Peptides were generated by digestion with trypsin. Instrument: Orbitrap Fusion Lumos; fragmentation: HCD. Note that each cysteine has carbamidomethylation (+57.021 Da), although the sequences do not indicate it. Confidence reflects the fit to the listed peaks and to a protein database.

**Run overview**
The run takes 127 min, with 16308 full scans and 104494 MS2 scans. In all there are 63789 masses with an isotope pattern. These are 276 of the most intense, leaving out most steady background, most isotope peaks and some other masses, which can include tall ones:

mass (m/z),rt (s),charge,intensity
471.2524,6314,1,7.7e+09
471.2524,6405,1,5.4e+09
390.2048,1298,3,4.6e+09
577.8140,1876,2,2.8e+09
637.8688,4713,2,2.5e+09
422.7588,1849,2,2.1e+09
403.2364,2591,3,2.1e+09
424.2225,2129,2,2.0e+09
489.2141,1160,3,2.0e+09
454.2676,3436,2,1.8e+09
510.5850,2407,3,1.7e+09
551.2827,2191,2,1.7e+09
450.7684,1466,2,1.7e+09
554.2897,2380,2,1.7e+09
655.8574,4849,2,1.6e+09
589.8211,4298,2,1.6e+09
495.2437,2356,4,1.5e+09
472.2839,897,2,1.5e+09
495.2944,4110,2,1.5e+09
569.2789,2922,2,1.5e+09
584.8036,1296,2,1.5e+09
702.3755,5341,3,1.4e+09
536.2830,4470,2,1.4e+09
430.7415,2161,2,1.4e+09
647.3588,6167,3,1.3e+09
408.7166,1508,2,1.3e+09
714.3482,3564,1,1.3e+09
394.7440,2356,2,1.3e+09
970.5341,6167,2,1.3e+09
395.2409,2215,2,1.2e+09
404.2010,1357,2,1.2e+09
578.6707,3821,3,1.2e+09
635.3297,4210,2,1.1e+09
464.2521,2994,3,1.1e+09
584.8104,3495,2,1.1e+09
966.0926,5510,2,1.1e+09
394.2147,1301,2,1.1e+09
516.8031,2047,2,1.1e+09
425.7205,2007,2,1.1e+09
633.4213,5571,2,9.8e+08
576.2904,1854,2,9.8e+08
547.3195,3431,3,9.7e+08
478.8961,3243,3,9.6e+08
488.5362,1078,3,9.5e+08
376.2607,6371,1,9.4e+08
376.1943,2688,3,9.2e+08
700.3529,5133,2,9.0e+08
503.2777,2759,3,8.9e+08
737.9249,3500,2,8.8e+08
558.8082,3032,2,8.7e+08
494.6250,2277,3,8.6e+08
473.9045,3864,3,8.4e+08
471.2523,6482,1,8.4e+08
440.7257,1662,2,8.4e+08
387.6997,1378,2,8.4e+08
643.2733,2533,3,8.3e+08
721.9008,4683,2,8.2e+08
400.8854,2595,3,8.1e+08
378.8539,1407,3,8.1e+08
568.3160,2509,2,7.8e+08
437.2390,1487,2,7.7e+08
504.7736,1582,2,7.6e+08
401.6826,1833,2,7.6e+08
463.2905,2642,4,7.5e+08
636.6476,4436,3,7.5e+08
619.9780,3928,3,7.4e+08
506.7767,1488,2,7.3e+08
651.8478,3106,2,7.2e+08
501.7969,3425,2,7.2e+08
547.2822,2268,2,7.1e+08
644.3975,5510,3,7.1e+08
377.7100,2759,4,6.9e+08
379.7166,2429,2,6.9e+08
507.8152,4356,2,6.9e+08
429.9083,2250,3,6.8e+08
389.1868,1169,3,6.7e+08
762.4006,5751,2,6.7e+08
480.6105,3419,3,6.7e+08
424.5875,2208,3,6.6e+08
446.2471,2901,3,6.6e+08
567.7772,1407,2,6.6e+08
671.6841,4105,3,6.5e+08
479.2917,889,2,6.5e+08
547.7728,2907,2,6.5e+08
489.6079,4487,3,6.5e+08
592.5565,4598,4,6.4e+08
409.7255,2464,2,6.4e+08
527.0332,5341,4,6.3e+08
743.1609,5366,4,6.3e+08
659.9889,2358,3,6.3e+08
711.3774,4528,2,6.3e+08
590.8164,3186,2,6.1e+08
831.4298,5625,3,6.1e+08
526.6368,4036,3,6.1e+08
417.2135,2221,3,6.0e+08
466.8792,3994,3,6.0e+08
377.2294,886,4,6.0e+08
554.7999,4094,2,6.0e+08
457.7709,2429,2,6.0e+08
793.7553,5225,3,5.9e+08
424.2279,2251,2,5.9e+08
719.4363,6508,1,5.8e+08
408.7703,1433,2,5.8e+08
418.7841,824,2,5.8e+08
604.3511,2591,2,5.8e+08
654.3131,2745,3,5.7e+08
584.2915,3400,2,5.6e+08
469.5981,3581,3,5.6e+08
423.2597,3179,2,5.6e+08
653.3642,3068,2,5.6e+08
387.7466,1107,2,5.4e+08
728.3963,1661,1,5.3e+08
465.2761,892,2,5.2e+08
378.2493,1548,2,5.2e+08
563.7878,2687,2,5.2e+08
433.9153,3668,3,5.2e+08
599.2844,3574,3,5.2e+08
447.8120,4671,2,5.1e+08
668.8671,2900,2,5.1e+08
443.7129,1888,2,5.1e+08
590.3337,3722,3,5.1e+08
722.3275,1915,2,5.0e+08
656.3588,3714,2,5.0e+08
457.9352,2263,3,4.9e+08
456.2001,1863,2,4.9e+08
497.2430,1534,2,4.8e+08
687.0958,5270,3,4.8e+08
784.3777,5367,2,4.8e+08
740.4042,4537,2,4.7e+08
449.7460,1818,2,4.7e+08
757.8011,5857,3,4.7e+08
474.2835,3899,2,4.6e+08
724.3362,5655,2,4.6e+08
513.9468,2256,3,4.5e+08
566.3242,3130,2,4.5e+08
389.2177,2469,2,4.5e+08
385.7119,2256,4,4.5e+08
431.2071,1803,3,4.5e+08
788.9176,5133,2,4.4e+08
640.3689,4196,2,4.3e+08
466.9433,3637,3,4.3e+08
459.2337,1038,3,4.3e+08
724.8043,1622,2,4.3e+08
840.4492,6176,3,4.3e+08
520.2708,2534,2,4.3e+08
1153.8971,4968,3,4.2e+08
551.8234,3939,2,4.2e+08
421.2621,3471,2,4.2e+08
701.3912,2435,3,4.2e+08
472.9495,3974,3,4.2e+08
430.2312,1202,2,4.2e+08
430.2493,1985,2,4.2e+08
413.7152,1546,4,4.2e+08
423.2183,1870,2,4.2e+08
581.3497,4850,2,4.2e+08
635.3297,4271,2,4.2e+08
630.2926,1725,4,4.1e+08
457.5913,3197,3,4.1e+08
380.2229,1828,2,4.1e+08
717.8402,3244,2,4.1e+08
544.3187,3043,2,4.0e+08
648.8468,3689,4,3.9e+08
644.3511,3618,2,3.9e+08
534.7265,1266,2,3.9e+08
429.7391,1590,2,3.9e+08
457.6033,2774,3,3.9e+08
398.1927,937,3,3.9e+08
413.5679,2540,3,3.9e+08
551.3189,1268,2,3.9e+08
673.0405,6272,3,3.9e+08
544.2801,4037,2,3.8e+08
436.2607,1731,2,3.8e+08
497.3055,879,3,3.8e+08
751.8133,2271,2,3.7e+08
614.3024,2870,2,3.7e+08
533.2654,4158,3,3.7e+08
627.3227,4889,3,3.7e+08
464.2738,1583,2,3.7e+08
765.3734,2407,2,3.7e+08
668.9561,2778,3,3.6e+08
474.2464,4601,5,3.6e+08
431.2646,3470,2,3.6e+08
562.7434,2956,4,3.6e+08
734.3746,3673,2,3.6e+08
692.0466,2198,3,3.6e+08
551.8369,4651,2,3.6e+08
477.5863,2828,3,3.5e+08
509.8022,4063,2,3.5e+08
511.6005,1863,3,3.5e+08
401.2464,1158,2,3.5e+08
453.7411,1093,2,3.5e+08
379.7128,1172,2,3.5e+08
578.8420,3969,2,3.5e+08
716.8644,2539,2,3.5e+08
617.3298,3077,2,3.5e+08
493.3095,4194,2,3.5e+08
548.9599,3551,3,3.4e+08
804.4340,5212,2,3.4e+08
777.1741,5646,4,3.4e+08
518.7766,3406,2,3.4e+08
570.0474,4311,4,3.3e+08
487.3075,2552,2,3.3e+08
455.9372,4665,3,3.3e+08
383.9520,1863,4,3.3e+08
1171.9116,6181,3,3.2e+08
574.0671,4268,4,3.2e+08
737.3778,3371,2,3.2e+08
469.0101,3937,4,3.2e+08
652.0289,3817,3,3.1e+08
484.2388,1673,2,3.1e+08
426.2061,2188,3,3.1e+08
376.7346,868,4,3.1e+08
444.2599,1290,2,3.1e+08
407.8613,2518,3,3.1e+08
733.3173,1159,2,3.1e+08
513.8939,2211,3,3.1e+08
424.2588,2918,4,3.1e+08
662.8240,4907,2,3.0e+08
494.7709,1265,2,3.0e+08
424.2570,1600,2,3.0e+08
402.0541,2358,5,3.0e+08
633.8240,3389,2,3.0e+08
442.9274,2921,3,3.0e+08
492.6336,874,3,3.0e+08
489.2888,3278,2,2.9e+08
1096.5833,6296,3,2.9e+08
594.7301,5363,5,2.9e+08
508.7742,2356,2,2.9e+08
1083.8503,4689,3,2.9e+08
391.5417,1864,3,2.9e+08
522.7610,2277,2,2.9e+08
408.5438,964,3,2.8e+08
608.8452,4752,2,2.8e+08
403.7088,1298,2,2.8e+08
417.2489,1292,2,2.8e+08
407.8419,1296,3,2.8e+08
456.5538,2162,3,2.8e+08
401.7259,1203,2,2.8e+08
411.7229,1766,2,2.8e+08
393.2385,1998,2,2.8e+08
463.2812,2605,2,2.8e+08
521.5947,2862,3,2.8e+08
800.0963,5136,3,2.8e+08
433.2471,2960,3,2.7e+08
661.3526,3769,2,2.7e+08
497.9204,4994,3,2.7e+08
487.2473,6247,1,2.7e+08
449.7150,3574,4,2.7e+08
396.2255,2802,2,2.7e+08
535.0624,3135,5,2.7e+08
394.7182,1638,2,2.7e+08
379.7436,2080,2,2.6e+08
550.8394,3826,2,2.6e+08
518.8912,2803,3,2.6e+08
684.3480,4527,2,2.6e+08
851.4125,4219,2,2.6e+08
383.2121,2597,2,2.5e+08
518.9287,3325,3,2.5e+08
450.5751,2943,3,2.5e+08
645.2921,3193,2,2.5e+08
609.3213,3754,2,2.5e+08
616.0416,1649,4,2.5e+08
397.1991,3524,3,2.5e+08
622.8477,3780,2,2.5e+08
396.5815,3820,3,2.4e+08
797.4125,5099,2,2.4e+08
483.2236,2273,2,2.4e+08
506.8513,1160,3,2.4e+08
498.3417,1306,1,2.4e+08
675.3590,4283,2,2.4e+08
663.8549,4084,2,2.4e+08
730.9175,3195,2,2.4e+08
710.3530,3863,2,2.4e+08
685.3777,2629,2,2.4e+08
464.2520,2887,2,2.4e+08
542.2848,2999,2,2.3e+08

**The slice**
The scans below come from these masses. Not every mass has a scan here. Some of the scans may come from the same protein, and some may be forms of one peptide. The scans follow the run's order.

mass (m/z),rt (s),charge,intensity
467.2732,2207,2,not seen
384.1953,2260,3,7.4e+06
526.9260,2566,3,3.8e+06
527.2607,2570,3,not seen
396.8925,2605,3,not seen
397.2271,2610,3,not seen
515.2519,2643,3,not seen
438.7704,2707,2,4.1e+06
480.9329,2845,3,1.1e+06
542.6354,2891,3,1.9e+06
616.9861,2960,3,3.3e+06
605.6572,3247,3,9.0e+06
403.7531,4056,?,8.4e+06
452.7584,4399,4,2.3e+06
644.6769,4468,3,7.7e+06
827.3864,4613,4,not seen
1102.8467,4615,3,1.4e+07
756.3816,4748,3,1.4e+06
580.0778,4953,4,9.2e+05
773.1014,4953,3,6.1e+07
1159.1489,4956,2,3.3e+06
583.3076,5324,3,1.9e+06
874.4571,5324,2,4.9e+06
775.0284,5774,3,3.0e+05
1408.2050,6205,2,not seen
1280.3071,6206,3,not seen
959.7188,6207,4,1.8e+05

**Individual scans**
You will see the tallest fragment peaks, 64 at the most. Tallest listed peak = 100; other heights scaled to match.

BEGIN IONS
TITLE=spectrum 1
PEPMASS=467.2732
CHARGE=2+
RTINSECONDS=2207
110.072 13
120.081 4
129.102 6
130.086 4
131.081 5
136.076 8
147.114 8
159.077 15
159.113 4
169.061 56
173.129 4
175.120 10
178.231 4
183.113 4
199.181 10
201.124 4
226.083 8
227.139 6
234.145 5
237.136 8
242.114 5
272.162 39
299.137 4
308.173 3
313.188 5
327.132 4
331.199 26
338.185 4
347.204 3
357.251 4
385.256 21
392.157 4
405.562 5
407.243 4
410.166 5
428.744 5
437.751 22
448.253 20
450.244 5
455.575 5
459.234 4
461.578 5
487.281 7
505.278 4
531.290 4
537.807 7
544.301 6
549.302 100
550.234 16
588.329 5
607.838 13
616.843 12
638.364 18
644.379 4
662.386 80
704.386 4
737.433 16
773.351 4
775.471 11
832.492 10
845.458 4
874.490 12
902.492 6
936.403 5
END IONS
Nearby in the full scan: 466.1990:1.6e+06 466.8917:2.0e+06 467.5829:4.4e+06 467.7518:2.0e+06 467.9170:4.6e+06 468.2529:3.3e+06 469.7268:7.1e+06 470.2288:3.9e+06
Proposed peptide: TGLITTTAR - confident
Peak identities: {"y5": 549.302, "y6": 662.386, "b3": 272.162, "y4": 448.253, "b2": 159.077, "y7": 775.471, "y1": 175.120, "y8": 832.492, "a2": 131.081, "y6-H2O": 644.379, "y5-H2O": 531.290, "y3": 347.204}

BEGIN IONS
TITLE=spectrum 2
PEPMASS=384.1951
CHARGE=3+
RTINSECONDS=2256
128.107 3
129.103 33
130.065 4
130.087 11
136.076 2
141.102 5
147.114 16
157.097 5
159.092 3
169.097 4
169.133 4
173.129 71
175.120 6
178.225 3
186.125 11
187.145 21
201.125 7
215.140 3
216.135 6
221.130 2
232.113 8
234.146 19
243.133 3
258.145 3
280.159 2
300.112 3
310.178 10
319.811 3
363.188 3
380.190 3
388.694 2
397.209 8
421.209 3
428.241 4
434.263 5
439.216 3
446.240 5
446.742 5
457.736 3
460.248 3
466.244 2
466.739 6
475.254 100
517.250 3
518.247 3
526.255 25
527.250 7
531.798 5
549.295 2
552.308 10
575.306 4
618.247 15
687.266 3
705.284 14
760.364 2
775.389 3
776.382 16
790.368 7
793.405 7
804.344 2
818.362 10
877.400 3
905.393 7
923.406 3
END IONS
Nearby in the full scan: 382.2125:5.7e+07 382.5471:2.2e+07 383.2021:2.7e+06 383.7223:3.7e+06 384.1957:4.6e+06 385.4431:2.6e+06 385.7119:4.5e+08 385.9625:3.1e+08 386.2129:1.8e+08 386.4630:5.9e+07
Proposed peptide: VCRWDSLSK - confident
Peak identities: {"y1-H2O": 129.103, "y8++": 526.255, "y2": 234.146, "y1": 147.114, "y1-NH3": 130.087, "a2": 232.113, "y2-H2O": 216.135, "y4": 434.263, "y7++ isotope": 446.742, "y7++": 446.240, "y8-H2O++": 517.250, "imm. W": 159.092, "y5": 549.295, "b6": 804.344}

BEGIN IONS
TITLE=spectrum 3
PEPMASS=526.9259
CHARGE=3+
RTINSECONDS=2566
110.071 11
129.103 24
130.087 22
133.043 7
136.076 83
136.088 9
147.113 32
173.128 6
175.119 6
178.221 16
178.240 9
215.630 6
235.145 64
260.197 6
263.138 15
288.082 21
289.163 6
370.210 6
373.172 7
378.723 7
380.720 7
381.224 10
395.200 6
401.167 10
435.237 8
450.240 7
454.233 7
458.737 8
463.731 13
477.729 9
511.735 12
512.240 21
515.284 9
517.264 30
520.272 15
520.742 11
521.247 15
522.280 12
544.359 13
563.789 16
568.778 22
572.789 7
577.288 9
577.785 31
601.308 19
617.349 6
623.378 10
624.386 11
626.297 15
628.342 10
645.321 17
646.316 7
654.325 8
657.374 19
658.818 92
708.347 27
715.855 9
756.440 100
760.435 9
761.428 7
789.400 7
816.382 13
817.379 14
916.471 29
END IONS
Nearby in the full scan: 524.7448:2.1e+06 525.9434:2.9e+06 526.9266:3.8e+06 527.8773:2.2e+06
Proposed peptide: YVDGDLCPDQIRK - confident
Peak identities: {"y6": 756.440, "y11++": 658.818, "imm. Y": 136.076, "a2": 235.145, "y1": 147.113, "y7": 916.471, "y12++": 708.347, "y1-H2O": 129.103, "y1-NH3": 130.087, "DGD internal": 288.082, "y10++": 601.308, "y9-H2O++": 563.789, "parent-NH3+++": 521.247, "b2": 263.138, "y4": 544.359, "DGDL internal": 401.167, "y8++": 515.284, "y7++": 458.737, "y9++": 572.789, "y6++": 378.723, "imm. C(cam)": 133.043, "PDQI internal": 454.233, "y6-NH3++": 370.210}

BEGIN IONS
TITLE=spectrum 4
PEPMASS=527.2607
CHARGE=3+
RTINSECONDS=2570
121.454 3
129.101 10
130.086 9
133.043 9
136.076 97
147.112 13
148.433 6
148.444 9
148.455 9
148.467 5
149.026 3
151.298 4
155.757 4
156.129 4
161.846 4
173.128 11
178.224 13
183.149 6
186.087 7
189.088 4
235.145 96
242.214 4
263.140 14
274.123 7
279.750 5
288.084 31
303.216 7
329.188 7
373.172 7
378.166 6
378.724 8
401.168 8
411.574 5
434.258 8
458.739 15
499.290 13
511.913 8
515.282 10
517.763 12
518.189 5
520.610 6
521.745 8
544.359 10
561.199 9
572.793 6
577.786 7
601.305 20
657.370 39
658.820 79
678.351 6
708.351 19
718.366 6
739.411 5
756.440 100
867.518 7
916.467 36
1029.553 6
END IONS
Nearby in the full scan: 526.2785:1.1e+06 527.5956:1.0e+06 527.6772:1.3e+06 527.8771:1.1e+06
Proposed peptide: YVDGDLCPDQIRK selected as M+1 - confident
Peak identities: {"y6": 756.440, "imm. Y": 136.076, "a2": 235.145, "y11++": 658.820, "y7": 916.467, "DGD internal": 288.084, "y10++": 601.305, "y12++": 708.351, "y7++": 458.739, "b2": 263.140, "y1": 147.112, "y8++": 515.282, "y4": 544.359, "y1-H2O": 129.101, "imm. C(cam)": 133.043, "y1-NH3": 130.086, "y6++": 378.724, "DGDL internal": 401.168, "LC internal": 274.123, "y2": 303.216, "y8": 1029.553, "y9++": 572.793, "b3": 378.166, "y6-NH3": 739.411}

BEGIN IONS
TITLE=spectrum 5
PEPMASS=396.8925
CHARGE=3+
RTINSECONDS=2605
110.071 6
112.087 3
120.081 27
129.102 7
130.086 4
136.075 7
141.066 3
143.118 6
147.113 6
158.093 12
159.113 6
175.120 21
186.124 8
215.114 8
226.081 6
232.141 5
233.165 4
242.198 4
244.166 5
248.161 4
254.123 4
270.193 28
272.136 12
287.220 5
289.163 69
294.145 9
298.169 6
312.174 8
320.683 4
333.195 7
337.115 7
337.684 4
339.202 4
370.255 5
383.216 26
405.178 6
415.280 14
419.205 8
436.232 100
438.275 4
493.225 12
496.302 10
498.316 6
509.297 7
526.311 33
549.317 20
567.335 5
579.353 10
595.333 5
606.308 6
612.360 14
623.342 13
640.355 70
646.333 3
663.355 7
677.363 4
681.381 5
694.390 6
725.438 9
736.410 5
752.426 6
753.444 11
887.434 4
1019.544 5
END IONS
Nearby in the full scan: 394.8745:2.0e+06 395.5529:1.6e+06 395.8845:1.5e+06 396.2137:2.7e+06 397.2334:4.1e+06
Proposed peptide: RLQQNLFGGR - confident
Peak identities: {"y4": 436.232, "b5": 640.355, "y3": 289.163, "b4": 526.311, "b2": 270.193, "imm. F": 120.081, "y1": 175.120, "y5": 549.317, "a5": 612.360, "y3-NH3": 272.136, "y1-NH3": 158.093, "b6": 753.444, "y4-NH3": 419.205, "y2-NH3": 215.114, "y6": 663.355, "a4": 498.316, "a3": 370.255, "b6-NH3": 736.410, "y2": 232.141, "b5++": 320.683, "a2": 242.198, "imm. R-NH3": 112.087, "y6-NH3": 646.333}

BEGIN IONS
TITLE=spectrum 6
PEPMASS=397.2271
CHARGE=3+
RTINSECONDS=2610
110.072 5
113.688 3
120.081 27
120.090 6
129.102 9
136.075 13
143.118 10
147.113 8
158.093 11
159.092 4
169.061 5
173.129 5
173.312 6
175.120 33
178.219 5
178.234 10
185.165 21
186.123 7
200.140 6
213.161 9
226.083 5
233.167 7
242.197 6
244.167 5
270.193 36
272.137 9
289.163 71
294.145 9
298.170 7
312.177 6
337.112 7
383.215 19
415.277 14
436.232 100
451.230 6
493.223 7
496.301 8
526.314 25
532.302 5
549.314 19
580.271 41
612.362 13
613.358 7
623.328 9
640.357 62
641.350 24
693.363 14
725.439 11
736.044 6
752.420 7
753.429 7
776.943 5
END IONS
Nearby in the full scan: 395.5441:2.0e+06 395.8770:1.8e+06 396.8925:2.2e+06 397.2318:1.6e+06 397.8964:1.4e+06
Proposed peptide: RLQQNLFGGR selected as M+1 - confident
Peak identities: {"y4": 436.232, "y3": 289.163, "b5": 640.357, "b2": 270.193, "y1": 175.120, "imm. F": 120.081, "b4": 526.314, "y5": 549.314, "a5": 612.362, "y1-NH3": 158.093, "a6": 725.439, "b5-NH3": 623.328, "y3-NH3": 272.137, "b6": 753.429, "a2": 242.197}

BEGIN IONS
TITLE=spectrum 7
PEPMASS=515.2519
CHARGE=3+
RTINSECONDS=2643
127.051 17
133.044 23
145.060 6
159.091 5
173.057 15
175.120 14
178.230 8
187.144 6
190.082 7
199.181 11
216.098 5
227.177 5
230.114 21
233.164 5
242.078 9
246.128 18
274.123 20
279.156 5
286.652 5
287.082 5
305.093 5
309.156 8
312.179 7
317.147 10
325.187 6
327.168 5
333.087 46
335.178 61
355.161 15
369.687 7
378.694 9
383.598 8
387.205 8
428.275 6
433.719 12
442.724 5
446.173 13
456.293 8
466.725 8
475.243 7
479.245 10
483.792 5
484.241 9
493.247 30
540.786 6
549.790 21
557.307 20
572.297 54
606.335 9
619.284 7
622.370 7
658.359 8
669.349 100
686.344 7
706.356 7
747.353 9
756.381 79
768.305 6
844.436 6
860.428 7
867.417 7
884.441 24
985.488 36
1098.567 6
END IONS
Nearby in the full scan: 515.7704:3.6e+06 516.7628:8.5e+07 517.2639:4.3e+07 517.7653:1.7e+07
Proposed peptide: GDCLITQSPPYHR - confident
Peak identities: {"y5": 669.349, "y6": 756.381, "y5++": 335.178, "y4": 572.297, "b3": 333.087, "y8": 985.488, "y8++": 493.247, "y7": 884.441, "imm. C(cam)": 133.044, "y9++": 549.790, "TQ internal": 230.114, "CL internal": 274.123, "CL-CO internal": 246.128, "b2": 173.057, "y1": 175.120, "b4": 446.173, "y7-H2O++": 433.719, "LI-CO internal": 199.181, "TQS internal": 317.147, "y10++": 606.335, "y6++": 378.694, "y8-H2O++": 484.241, "CLI internal": 387.205, "y2": 312.179, "y3": 475.243, "y7-NH3": 867.417, "y6-H2O++": 369.687, "y11++": 686.344, "y9-H2O++": 540.786, "a2": 145.060, "y9": 1098.567, "y4++": 286.652, "QS internal": 216.098, "LI internal": 227.177, "a3": 305.093, "y7++": 442.724}

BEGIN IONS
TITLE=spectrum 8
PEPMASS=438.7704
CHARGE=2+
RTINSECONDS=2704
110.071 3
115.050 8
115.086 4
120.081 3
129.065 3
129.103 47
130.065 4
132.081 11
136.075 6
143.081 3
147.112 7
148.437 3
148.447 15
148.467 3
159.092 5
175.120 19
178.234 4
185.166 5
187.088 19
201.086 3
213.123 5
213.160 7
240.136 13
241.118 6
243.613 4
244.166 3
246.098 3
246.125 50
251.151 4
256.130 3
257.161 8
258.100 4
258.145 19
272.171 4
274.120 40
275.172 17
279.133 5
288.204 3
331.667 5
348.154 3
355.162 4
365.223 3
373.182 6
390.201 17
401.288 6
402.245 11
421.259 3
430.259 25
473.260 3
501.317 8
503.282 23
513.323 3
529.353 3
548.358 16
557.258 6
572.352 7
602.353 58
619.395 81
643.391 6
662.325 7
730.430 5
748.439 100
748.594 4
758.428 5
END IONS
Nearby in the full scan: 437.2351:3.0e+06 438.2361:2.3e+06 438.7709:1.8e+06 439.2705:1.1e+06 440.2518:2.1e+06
Proposed peptide: KEAFLLR - confident
Peak identities: {"y6": 748.439, "y5": 619.395, "parent-NH3++": 430.259, "y1": 175.120, "b2": 258.145, "y4": 548.358, "b2-H2O": 240.136, "y3": 401.288, "b2-NH3": 241.118, "y6-H2O": 730.430, "y2": 288.204, "EAF internal": 348.154, "imm. F": 120.081}

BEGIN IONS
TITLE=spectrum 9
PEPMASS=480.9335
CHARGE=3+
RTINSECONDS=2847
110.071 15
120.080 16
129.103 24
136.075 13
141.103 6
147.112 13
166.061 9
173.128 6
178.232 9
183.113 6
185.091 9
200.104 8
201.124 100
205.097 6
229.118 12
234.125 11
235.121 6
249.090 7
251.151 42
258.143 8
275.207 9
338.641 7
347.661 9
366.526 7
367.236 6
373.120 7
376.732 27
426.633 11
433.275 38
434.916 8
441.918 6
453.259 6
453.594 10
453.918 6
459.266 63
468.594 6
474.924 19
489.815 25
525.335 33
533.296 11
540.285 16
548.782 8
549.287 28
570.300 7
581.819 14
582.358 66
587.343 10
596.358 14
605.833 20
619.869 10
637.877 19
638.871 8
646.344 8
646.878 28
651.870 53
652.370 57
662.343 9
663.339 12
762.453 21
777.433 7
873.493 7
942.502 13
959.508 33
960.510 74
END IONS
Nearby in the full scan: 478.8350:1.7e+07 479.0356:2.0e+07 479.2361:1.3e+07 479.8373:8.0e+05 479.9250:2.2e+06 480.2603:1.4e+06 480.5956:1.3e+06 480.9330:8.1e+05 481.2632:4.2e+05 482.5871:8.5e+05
Proposed peptide: M[+15.9949]ENALIRPINPR selected as M+1 - confident
Peak identities: {"y10++": 582.358, "parent-CH4SO+++": 459.266, "y7++": 433.275, "y9++": 525.335, "y11++": 646.878, "y6++": 376.732, "y8++": 489.815, "parent-NH3+++": 474.924, "y11-H2O++": 637.877, "y5": 596.358, "a2": 249.090, "b3-H2O": 373.120}

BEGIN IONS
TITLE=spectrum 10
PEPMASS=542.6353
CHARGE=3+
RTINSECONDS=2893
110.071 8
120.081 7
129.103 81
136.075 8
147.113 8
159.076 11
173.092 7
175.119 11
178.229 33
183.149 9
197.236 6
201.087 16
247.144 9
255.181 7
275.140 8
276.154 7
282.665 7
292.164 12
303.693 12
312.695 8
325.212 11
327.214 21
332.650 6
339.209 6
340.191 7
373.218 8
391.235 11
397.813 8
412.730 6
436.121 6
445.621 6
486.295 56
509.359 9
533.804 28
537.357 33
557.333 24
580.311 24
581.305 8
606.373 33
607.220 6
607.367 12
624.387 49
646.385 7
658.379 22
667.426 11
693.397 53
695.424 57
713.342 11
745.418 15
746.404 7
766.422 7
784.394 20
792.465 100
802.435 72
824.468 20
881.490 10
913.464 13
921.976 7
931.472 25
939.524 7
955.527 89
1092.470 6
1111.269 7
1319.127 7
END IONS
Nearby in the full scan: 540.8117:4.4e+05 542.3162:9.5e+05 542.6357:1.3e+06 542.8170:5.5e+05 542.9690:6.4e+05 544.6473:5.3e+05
Proposed peptide: RLGPISAEGSTAPLEK - confident
Peak identities: {"y1-H2O": 129.103, "y8": 802.435, "b7": 695.424, "y4": 486.295, "b6": 624.387, "b6-H2O": 606.373, "b5": 537.357, "y9": 931.472, "y5": 557.333, "y6": 658.379, "b3": 327.214, "b8": 824.468, "AE internal": 201.087, "y7": 745.418, "y9-H2O": 913.464, "b6-NH3": 607.367, "b6-H2O++": 303.693, "a7": 667.426, "SA internal": 159.076, "b9": 881.490, "a5": 509.359, "b6++": 312.695, "y1": 147.113, "TA internal": 173.092, "PLE internal": 340.191, "y2": 276.154, "b8++": 412.730, "b7-H2O++": 339.209}

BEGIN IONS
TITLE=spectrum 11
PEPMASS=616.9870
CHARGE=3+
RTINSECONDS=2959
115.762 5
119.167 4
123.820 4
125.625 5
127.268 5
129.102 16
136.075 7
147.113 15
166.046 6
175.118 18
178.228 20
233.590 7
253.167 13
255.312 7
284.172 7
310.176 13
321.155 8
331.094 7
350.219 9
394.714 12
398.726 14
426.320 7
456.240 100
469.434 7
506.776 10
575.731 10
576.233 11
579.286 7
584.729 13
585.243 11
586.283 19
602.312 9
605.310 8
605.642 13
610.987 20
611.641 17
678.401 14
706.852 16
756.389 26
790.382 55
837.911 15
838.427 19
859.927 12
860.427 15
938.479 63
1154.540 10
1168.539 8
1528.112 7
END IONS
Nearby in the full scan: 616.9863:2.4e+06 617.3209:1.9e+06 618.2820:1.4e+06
Proposed peptide: IRGPTRDDMEIQVYR - confident
Peak identities: {"b8++": 456.240, "y7": 938.479, "y13++": 790.382, "b13++": 756.389, "parent-H2O+++": 610.987, "b10++": 586.283, "y1": 175.118, "b12++": 706.852, "b14++": 837.911, "y14-NH3++ isotope": 860.427, "b7++": 398.726, "y5": 678.401, "b2-NH3": 253.167, "y14-NH3++": 859.927, "b10-NH3": 1154.540, "y9": 1168.539, "y2-NH3": 321.155, "imm. Y": 136.075}

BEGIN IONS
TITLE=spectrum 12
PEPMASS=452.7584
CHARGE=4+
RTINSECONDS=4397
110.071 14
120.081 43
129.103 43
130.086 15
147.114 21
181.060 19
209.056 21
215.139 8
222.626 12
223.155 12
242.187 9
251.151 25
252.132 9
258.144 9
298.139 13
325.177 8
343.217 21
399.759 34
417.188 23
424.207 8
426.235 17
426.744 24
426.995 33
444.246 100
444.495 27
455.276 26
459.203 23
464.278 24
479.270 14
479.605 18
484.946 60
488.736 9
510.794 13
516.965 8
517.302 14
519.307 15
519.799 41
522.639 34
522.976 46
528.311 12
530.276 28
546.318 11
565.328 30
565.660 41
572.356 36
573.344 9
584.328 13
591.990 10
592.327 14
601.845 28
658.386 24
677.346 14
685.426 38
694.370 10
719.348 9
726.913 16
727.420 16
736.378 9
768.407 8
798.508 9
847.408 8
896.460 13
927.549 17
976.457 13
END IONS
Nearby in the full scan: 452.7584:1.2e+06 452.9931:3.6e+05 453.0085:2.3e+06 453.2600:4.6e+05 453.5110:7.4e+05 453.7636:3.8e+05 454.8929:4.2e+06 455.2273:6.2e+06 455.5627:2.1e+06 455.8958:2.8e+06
Proposed peptide: NGAIHIFQEIIKPAEK - confident
Peak identities: {"y4": 444.246, "y12+++": 484.946, "y13+++ isotope": 522.976, "y1-H2O": 129.103, "imm. F": 120.081, "y9-NH3++": 519.799, "y15+++ isotope": 565.660, "y6": 685.426, "y7++": 399.759, "y13+++": 522.639, "y15+++": 565.328, "y10++": 601.845, "y8-H2O++": 455.276, "IH internal": 251.151, "y8++": 464.278, "y11++": 658.386, "y1": 147.114, "y6++": 343.217, "y4-H2O": 426.235, "y8": 927.549, "y12++ isotope": 727.420, "y12++": 726.913, "y1-NH3": 130.086, "y9-H2O++": 519.307, "imm. H": 110.071, "PAE internal": 298.139, "y9++": 528.311, "IH-CO internal": 223.155, "y4++": 222.626, "y14+++": 546.318, "y7": 798.508, "IK internal": 242.187, "y2-H2O": 258.144, "b7-NH3": 736.378}

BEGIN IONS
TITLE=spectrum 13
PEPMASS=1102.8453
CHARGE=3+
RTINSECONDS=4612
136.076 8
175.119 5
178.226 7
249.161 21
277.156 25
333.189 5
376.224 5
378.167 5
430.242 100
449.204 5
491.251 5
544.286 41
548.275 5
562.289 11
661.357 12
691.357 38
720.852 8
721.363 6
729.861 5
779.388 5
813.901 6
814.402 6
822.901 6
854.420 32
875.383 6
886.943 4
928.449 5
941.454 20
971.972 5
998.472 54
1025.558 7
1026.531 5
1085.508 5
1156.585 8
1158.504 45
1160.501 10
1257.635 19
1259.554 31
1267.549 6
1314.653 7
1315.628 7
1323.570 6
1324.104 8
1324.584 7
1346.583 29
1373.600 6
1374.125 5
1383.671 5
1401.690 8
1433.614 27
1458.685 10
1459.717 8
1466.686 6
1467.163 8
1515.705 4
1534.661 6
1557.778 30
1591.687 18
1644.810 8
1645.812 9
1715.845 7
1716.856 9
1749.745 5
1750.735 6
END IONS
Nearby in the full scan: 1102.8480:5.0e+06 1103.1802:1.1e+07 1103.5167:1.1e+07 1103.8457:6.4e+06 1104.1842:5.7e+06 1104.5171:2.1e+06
Proposed peptide: IYVDAVINHMTGSGVSAGTSSTCGSYFNPGTR - confident
Peak identities: {"y4": 430.242, "y9": 998.472, "y10": 1158.504, "y5": 544.286, "y6": 691.357, "y7": 854.420, "y11": 1259.554, "b15": 1557.778, "y12": 1346.583, "y13": 1433.614, "b2": 277.156, "a2": 249.161, "y8": 941.454, "b11": 1257.635, "y15": 1591.687, "b6": 661.357, "b5": 562.289, "b16 isotope": 1645.812, "b17 isotope": 1716.856, "b10": 1156.585, "b14-H2O++": 720.852, "b13": 1401.690, "imm. Y": 136.076, "b16": 1644.810, "b17": 1715.845, "b12": 1314.653, "b16-NH3++": 814.402, "y17++": 875.383, "b27-NH3++": 1373.600, "b16++": 822.901, "y14": 1534.661, "b16-H2O++": 813.901, "y17 isotope": 1750.735, "b4": 491.251, "b15++": 779.388, "y1": 175.119, "b3": 376.224, "y3": 333.189, "y17": 1749.745, "b19-H2O++": 928.449, "b14++": 729.861, "YVDA internal": 449.204, "YVD internal": 378.167, "b13-H2O": 1383.671, "b20-H2O++": 971.972, "y30++": 1515.705, "b18++": 886.943}

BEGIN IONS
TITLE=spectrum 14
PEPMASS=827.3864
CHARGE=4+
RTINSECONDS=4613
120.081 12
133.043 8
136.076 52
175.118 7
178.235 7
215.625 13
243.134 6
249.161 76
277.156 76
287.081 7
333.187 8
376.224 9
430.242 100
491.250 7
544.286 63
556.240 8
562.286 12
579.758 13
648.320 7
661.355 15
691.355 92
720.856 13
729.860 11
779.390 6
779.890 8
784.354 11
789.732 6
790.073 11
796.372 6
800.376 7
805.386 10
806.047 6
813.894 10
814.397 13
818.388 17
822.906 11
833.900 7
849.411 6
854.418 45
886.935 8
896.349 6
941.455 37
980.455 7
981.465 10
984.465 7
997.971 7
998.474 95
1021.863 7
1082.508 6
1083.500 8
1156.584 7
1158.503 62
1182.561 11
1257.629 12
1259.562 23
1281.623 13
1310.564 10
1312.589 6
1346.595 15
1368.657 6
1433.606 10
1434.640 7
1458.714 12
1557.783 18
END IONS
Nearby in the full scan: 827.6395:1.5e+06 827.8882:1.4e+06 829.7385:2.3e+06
The same neutral mass as scan 13, in a different charge state and at about the same time. Recurring here: that scan's y6, y7, y8, y9, y10, y11, y12 and y13.
Proposed peptide: IYVDAVINHMTGSGVSAGTSSTCGSYFNPGTR - confident
Peak identities: {"y4": 430.242, "y9": 998.474, "y6": 691.355, "b2": 277.156, "a2": 249.161, "y5": 544.286, "y10": 1158.503, "imm. Y": 136.076, "y7": 854.418, "y8": 941.455, "y11": 1259.562, "b15": 1557.783, "b6": 661.355, "y12": 1346.595, "b16-NH3++": 814.397, "b14-H2O++": 720.856, "y10++": 579.758, "y4++": 215.625, "imm. F": 120.081, "b5": 562.286, "b14": 1458.714, "b11": 1257.629, "b14++": 729.860, "b16++": 822.906, "y13": 1433.606, "b16-H2O++": 813.894, "b3": 376.224, "imm. C(cam)": 133.043, "b18++": 886.935, "b15++ isotope": 779.890, "y3": 333.187, "b10": 1156.584, "y9-H2O": 980.455, "y1": 175.118, "b4": 491.250, "b15++": 779.390, "b17-H2O++": 849.411}

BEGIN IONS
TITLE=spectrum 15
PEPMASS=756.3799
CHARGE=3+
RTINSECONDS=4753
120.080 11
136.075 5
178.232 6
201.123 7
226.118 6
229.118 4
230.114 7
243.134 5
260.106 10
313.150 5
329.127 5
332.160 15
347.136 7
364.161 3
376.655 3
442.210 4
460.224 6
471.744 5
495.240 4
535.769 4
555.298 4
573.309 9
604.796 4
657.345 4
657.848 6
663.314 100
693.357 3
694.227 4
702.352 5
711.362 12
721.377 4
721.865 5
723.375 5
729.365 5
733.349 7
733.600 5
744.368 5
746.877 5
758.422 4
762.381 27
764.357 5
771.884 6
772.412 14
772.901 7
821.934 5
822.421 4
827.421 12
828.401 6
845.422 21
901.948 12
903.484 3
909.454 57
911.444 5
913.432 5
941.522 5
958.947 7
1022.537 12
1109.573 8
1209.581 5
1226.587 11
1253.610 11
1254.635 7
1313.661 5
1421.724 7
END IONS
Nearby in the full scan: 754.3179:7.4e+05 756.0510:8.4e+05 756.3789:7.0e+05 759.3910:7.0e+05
Proposed peptide: MQSLLGSQPAGSSLFVPACTSK selected as M+1 - confident
Peak identities: {"y6": 663.314, "y8": 909.454, "y7": 762.381, "b8": 845.422, "y6++": 332.160, "y9": 1022.537, "b8-H2O": 827.421, "y14++": 711.362, "imm. F": 120.080, "y12": 1253.610, "b13-H2O": 1226.587, "b2": 260.106, "b5": 573.309, "y10": 1109.573, "y14": 1421.724, "SL internal": 201.123, "b3": 347.136, "b8-NH3": 828.401, "QP internal": 226.118, "b4": 460.224, "y14-H2O++": 702.352, "b3-H2O": 329.127, "SQP internal": 313.150, "y7-H2O": 744.368, "b4-H2O": 442.210, "b5-H2O": 555.298}

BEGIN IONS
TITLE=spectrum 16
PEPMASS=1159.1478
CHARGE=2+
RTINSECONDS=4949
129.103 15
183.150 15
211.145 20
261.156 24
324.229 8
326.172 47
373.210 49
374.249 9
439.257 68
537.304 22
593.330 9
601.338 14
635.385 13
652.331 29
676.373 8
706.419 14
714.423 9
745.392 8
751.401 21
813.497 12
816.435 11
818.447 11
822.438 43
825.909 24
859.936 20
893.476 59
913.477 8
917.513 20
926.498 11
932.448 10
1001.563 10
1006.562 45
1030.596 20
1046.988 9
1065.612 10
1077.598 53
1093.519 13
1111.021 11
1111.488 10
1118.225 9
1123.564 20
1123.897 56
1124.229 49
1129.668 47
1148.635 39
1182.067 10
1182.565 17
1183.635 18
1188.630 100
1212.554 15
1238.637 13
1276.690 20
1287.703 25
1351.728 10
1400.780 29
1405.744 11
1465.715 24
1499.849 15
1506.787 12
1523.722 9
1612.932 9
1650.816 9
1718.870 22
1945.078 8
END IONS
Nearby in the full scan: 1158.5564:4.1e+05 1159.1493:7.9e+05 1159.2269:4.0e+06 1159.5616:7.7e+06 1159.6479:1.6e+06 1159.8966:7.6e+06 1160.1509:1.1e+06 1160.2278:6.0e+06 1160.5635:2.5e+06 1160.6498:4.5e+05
Proposed peptide: TSKPQYLVLVPSQLYAGVPEK - fairly confident
Peak identities: {"y11": 1188.630, "y3": 373.210, "b10": 1129.668, "VPE internal": 326.172, "y13": 1400.780, "y12": 1287.703, "b9": 1030.596, "b8": 917.513, "y1-H2O": 129.103, "y14": 1499.849, "PQYLV internal": 601.338, "b7": 818.447, "PQYLVL internal": 714.423, "y15": 1612.932, "y7-H2O": 745.392, "b18": 1945.078}

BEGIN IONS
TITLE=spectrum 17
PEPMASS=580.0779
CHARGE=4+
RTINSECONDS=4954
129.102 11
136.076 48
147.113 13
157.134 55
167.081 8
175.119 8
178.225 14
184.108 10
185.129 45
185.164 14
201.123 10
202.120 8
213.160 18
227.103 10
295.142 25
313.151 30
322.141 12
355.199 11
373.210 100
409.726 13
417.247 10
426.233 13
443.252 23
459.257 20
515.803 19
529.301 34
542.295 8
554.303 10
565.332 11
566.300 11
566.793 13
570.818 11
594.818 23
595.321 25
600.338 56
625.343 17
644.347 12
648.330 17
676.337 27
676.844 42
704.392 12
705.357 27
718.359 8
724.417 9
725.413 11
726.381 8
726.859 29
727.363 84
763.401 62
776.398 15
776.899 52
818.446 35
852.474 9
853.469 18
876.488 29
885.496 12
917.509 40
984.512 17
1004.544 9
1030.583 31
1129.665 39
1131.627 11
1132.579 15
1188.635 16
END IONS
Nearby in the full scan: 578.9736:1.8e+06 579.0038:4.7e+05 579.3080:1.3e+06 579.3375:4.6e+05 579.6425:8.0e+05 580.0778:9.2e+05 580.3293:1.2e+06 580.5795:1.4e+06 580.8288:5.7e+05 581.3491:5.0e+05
The same neutral mass as scan 16, at another charge and at about the same time. Shared peaks include that scan's b7, b8, b9, b10, y3 and y11.
Proposed peptide: TSKPQYLVLVPSQLYAGVPEK - confident
Peak identities: {"y3": 373.210, "y7": 763.401, "y6": 600.338, "imm. Y": 136.076, "b8": 917.509, "b10": 1129.665, "b7": 818.446, "y5": 529.301, "b9": 1030.583, "PSQ internal": 313.151, "y8": 876.488, "b6": 705.357, "PSQ-H2O internal": 295.142, "y11++ isotope": 595.321, "y11++": 594.818, "b8++": 459.257, "b9++": 515.803, "LV internal": 213.160, "y11": 1188.635, "LV-CO internal": 185.164, "y1": 147.113, "PSQL internal": 426.233, "b7++": 409.726, "y12++": 644.347, "b10++": 565.332, "y1-H2O": 129.102, "y3-H2O": 355.199, "PE internal": 227.103, "y9": 1004.544, "b5": 542.295}

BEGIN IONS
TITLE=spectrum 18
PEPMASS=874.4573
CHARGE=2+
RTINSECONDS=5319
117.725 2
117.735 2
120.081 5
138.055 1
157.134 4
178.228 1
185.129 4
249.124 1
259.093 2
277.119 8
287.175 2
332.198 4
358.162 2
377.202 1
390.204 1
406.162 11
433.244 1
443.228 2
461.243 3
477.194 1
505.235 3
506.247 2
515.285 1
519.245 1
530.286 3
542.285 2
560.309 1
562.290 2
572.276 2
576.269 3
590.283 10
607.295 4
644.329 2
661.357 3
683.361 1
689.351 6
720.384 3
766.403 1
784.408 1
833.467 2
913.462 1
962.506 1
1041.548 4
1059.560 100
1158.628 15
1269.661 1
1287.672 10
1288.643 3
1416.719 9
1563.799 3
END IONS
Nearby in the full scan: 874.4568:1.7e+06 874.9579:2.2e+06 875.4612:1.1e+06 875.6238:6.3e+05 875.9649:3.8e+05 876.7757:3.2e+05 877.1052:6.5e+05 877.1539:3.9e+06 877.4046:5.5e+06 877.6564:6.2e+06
Proposed peptide: ALFEEVPELLTETEK - confident
Peak identities: {"y9": 1059.560, "y10": 1158.628, "FEE internal": 406.162, "y11": 1287.672, "b5": 590.283, "y12": 1416.719, "FE internal": 277.119, "b6": 689.351, "imm. F": 120.081, "b3": 332.198, "y5": 607.295, "b2": 185.129, "a2": 157.134, "y9-H2O": 1041.548, "b4": 461.243, "y13": 1563.799, "y6": 720.384, "a6": 661.357, "y9++": 530.286, "a5": 562.290, "y7": 833.467, "EEV internal": 358.162, "b4-H2O": 443.228, "EE internal": 259.093, "y4": 506.247, "b5-H2O": 572.276, "LFEE internal": 519.245, "y11-H2O": 1269.661, "LFE internal": 390.204, "y8": 962.506, "a4": 433.244, "y3": 377.202, "FE-CO internal": 249.124, "PELLTE internal": 683.361}

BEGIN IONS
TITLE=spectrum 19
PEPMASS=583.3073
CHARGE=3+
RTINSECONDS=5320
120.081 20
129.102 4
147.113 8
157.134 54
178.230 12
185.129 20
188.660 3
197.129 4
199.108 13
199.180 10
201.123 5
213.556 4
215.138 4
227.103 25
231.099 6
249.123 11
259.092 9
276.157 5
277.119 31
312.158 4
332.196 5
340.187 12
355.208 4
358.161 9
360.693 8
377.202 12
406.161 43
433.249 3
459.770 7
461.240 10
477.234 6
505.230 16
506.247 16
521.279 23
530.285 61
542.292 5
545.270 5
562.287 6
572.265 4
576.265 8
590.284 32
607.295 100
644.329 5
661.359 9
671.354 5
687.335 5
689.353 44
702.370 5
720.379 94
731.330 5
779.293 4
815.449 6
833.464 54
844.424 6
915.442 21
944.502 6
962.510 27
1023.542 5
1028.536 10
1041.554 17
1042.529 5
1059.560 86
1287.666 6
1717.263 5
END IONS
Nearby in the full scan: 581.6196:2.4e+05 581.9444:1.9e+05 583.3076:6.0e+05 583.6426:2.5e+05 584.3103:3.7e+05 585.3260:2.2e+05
Same neutral mass as scan 18, at another charge and at about the same time. Recurring here: scan 18's y4, y5, y6, y7, y8, y9, y9++ and y11.
Proposed peptide: ALFEEVPELLTETEK - confident
Peak identities: {"y5": 607.295, "y6": 720.379, "y9": 1059.560, "y9++": 530.285, "a2": 157.134, "y7": 833.464, "b6": 689.353, "FEE internal": 406.161, "b5": 590.284, "FE internal": 277.119, "y8": 962.510, "PE internal": 227.103, "y9-H2O++": 521.279, "b8": 915.442, "b2": 185.129, "imm. F": 120.081, "y9-H2O": 1041.554, "y4": 506.247, "FEEV internal": 505.230, "PE-CO internal": 199.108, "PEL internal": 340.187, "y3": 377.202, "FE-CO internal": 249.123, "b9": 1028.536, "b4": 461.240, "a6": 661.359, "EEV internal": 358.161, "EE internal": 259.092, "y1": 147.113, "y6++": 360.693, "TE internal": 231.099, "y7-H2O": 815.449, "y11": 1287.666, "y8-H2O": 944.502, "a5": 562.287, "y6-H2O": 702.370, "b3": 332.196, "y9-NH3": 1042.529, "y2": 276.157, "LT internal": 215.138, "VP internal": 197.129, "y1-H2O": 129.102}

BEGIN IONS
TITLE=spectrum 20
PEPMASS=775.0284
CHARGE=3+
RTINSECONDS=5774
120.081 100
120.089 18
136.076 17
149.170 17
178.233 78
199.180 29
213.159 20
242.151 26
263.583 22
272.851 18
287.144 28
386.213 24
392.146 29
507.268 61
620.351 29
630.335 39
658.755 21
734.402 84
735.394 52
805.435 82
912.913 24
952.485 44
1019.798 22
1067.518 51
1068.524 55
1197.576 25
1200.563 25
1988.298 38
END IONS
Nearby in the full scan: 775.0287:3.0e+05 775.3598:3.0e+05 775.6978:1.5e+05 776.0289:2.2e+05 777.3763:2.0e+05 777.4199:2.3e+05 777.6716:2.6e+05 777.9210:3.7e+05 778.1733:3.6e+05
Proposed peptide: YGMNCLIQFEDFANINAFR - fairly confident
Peak identities: {"imm. F": 120.081, "y6": 734.402, "y7": 805.435, "y4": 507.268, "y9 isotope": 1068.524, "y9": 1067.518, "y8": 952.485, "y5": 620.351, "FED internal": 392.146, "IQ internal": 242.151, "imm. Y": 136.076}

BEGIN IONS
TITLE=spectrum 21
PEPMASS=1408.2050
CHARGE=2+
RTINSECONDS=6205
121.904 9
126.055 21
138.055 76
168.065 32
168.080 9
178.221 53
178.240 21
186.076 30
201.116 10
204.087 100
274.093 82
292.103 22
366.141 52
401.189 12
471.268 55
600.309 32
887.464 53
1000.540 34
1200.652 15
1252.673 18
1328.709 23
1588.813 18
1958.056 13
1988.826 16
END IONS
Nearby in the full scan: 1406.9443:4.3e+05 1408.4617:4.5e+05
Proposed peptide: VFQSSSNYAENFIQSIISTVEPAQR - fairly confident
Peak identities: {"y4": 471.268, "y8": 887.464, "y9": 1000.540, "y5": 600.309, "y12": 1328.709, "y11": 1200.652}

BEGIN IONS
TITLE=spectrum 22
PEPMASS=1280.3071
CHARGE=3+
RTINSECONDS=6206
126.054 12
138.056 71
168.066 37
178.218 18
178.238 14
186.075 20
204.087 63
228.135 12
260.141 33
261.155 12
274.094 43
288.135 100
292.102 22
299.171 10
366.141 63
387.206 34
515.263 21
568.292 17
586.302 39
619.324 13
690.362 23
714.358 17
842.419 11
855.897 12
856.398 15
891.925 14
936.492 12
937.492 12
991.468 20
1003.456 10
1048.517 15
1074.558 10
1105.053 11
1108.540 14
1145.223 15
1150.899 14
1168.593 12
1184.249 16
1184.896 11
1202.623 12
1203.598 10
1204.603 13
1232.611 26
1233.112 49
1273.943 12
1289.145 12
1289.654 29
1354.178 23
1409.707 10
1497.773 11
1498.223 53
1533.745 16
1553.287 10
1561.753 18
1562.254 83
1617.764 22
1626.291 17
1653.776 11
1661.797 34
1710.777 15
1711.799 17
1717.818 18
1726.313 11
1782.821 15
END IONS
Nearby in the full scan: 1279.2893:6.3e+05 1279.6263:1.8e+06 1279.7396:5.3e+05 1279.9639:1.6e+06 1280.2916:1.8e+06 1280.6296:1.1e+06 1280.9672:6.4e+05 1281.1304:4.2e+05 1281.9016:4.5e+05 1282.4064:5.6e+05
Proposed peptide: TWVQAQGACQELGAQ[+0.9840]LLSLASYEEEHFVANMLNK selected as M+2 - fairly confident
Peak identities: {"b2": 288.135, "y28++": 1562.254, "y26++": 1498.223, "y22++": 1233.112, "b5": 586.302, "b3": 387.206, "y30++": 1661.797, "a2": 260.141, "y23++": 1289.654, "y24++": 1354.178, "y6": 690.362, "y29-NH3++": 1617.764, "b4": 515.263, "y17++": 991.468, "y29++": 1626.291, "b6": 714.358, "b5-H2O": 568.292, "y27++": 1533.745, "y14++ isotope": 856.398, "y14": 1710.777, "y5": 619.324, "y21++": 1204.603, "parent-NH3+++": 1273.943, "y14++": 855.897, "y8 isotope": 937.492, "VQ internal": 228.135, "y8": 936.492, "y2": 261.155, "b8": 842.419, "VQA internal": 299.171, "y25-NH3++": 1409.707}

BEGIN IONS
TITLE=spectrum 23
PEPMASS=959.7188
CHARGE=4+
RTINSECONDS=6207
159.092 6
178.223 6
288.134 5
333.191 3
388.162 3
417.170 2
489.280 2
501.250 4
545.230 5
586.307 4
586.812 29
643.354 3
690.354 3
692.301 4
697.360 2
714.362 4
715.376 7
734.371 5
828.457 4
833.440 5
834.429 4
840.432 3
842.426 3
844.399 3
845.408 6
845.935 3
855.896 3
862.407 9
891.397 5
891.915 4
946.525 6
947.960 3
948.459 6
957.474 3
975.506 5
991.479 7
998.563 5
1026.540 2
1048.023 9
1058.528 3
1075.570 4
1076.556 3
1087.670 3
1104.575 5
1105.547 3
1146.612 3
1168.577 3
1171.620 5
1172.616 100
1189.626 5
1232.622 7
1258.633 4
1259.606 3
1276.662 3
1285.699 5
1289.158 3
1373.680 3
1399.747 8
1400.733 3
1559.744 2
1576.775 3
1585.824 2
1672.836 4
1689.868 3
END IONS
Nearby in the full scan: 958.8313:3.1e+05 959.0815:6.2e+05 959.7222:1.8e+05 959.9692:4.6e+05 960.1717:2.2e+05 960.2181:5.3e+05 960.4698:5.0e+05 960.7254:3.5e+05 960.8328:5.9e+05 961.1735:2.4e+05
Proposed peptide: TWVQAQGACQELGAQLLSLASYEEEHFVANMLNK - fairly confident
Peak identities: {"y18++": 1048.023, "y17++": 991.479, "y22++": 1232.622, "y16++ isotope": 948.459, "imm. W": 159.092, "y19++": 1104.575, "y15++": 891.397, "b2": 288.134, "b5": 586.307, "b6": 714.362, "y23++": 1289.158, "y20++": 1168.577, "y16++": 947.960, "y14++": 855.896, "b8": 842.426, "y6": 690.354}

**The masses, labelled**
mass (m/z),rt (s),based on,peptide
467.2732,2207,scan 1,TGLITTTAR
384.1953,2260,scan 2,VCRWDSLSK
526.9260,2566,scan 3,YVDGDLCPDQIRK
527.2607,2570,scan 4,YVDGDLCPDQIRK selected as M+1
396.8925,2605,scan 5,RLQQNLFGGR
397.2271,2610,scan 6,RLQQNLFGGR selected as M+1
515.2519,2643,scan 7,GDCLITQSPPYHR
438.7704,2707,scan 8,KEAFLLR
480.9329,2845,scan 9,M[+15.9949]ENALIRPINPR selected as M+1
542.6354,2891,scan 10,RLGPISAEGSTAPLEK
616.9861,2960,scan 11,IRGPTRDDMEIQVYR
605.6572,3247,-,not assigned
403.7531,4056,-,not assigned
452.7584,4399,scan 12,NGAIHIFQEIIKPAEK
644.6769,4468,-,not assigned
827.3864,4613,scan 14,IYVDAVINHMTGSGVSAGTSSTCGSYFNPGTR
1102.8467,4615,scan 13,IYVDAVINHMTGSGVSAGTSSTCGSYFNPGTR
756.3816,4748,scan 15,MQSLLGSQPAGSSLFVPACTSK selected as M+1
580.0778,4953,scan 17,TSKPQYLVLVPSQLYAGVPEK
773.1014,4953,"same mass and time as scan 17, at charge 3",TSKPQYLVLVPSQLYAGVPEK
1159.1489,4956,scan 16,TSKPQYLVLVPSQLYAGVPEK
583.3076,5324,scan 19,ALFEEVPELLTETEK
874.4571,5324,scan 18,ALFEEVPELLTETEK
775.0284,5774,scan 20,YGMNCLIQFEDFANINAFR
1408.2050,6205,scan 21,VFQSSSNYAENFIQSIISTVEPAQR
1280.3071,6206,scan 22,TWVQAQGACQELGAQ[+0.9840]LLSLASYEEEHFVANMLNK selected as M+2
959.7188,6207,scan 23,TWVQAQGACQELGAQLLSLASYEEEHFVANMLNK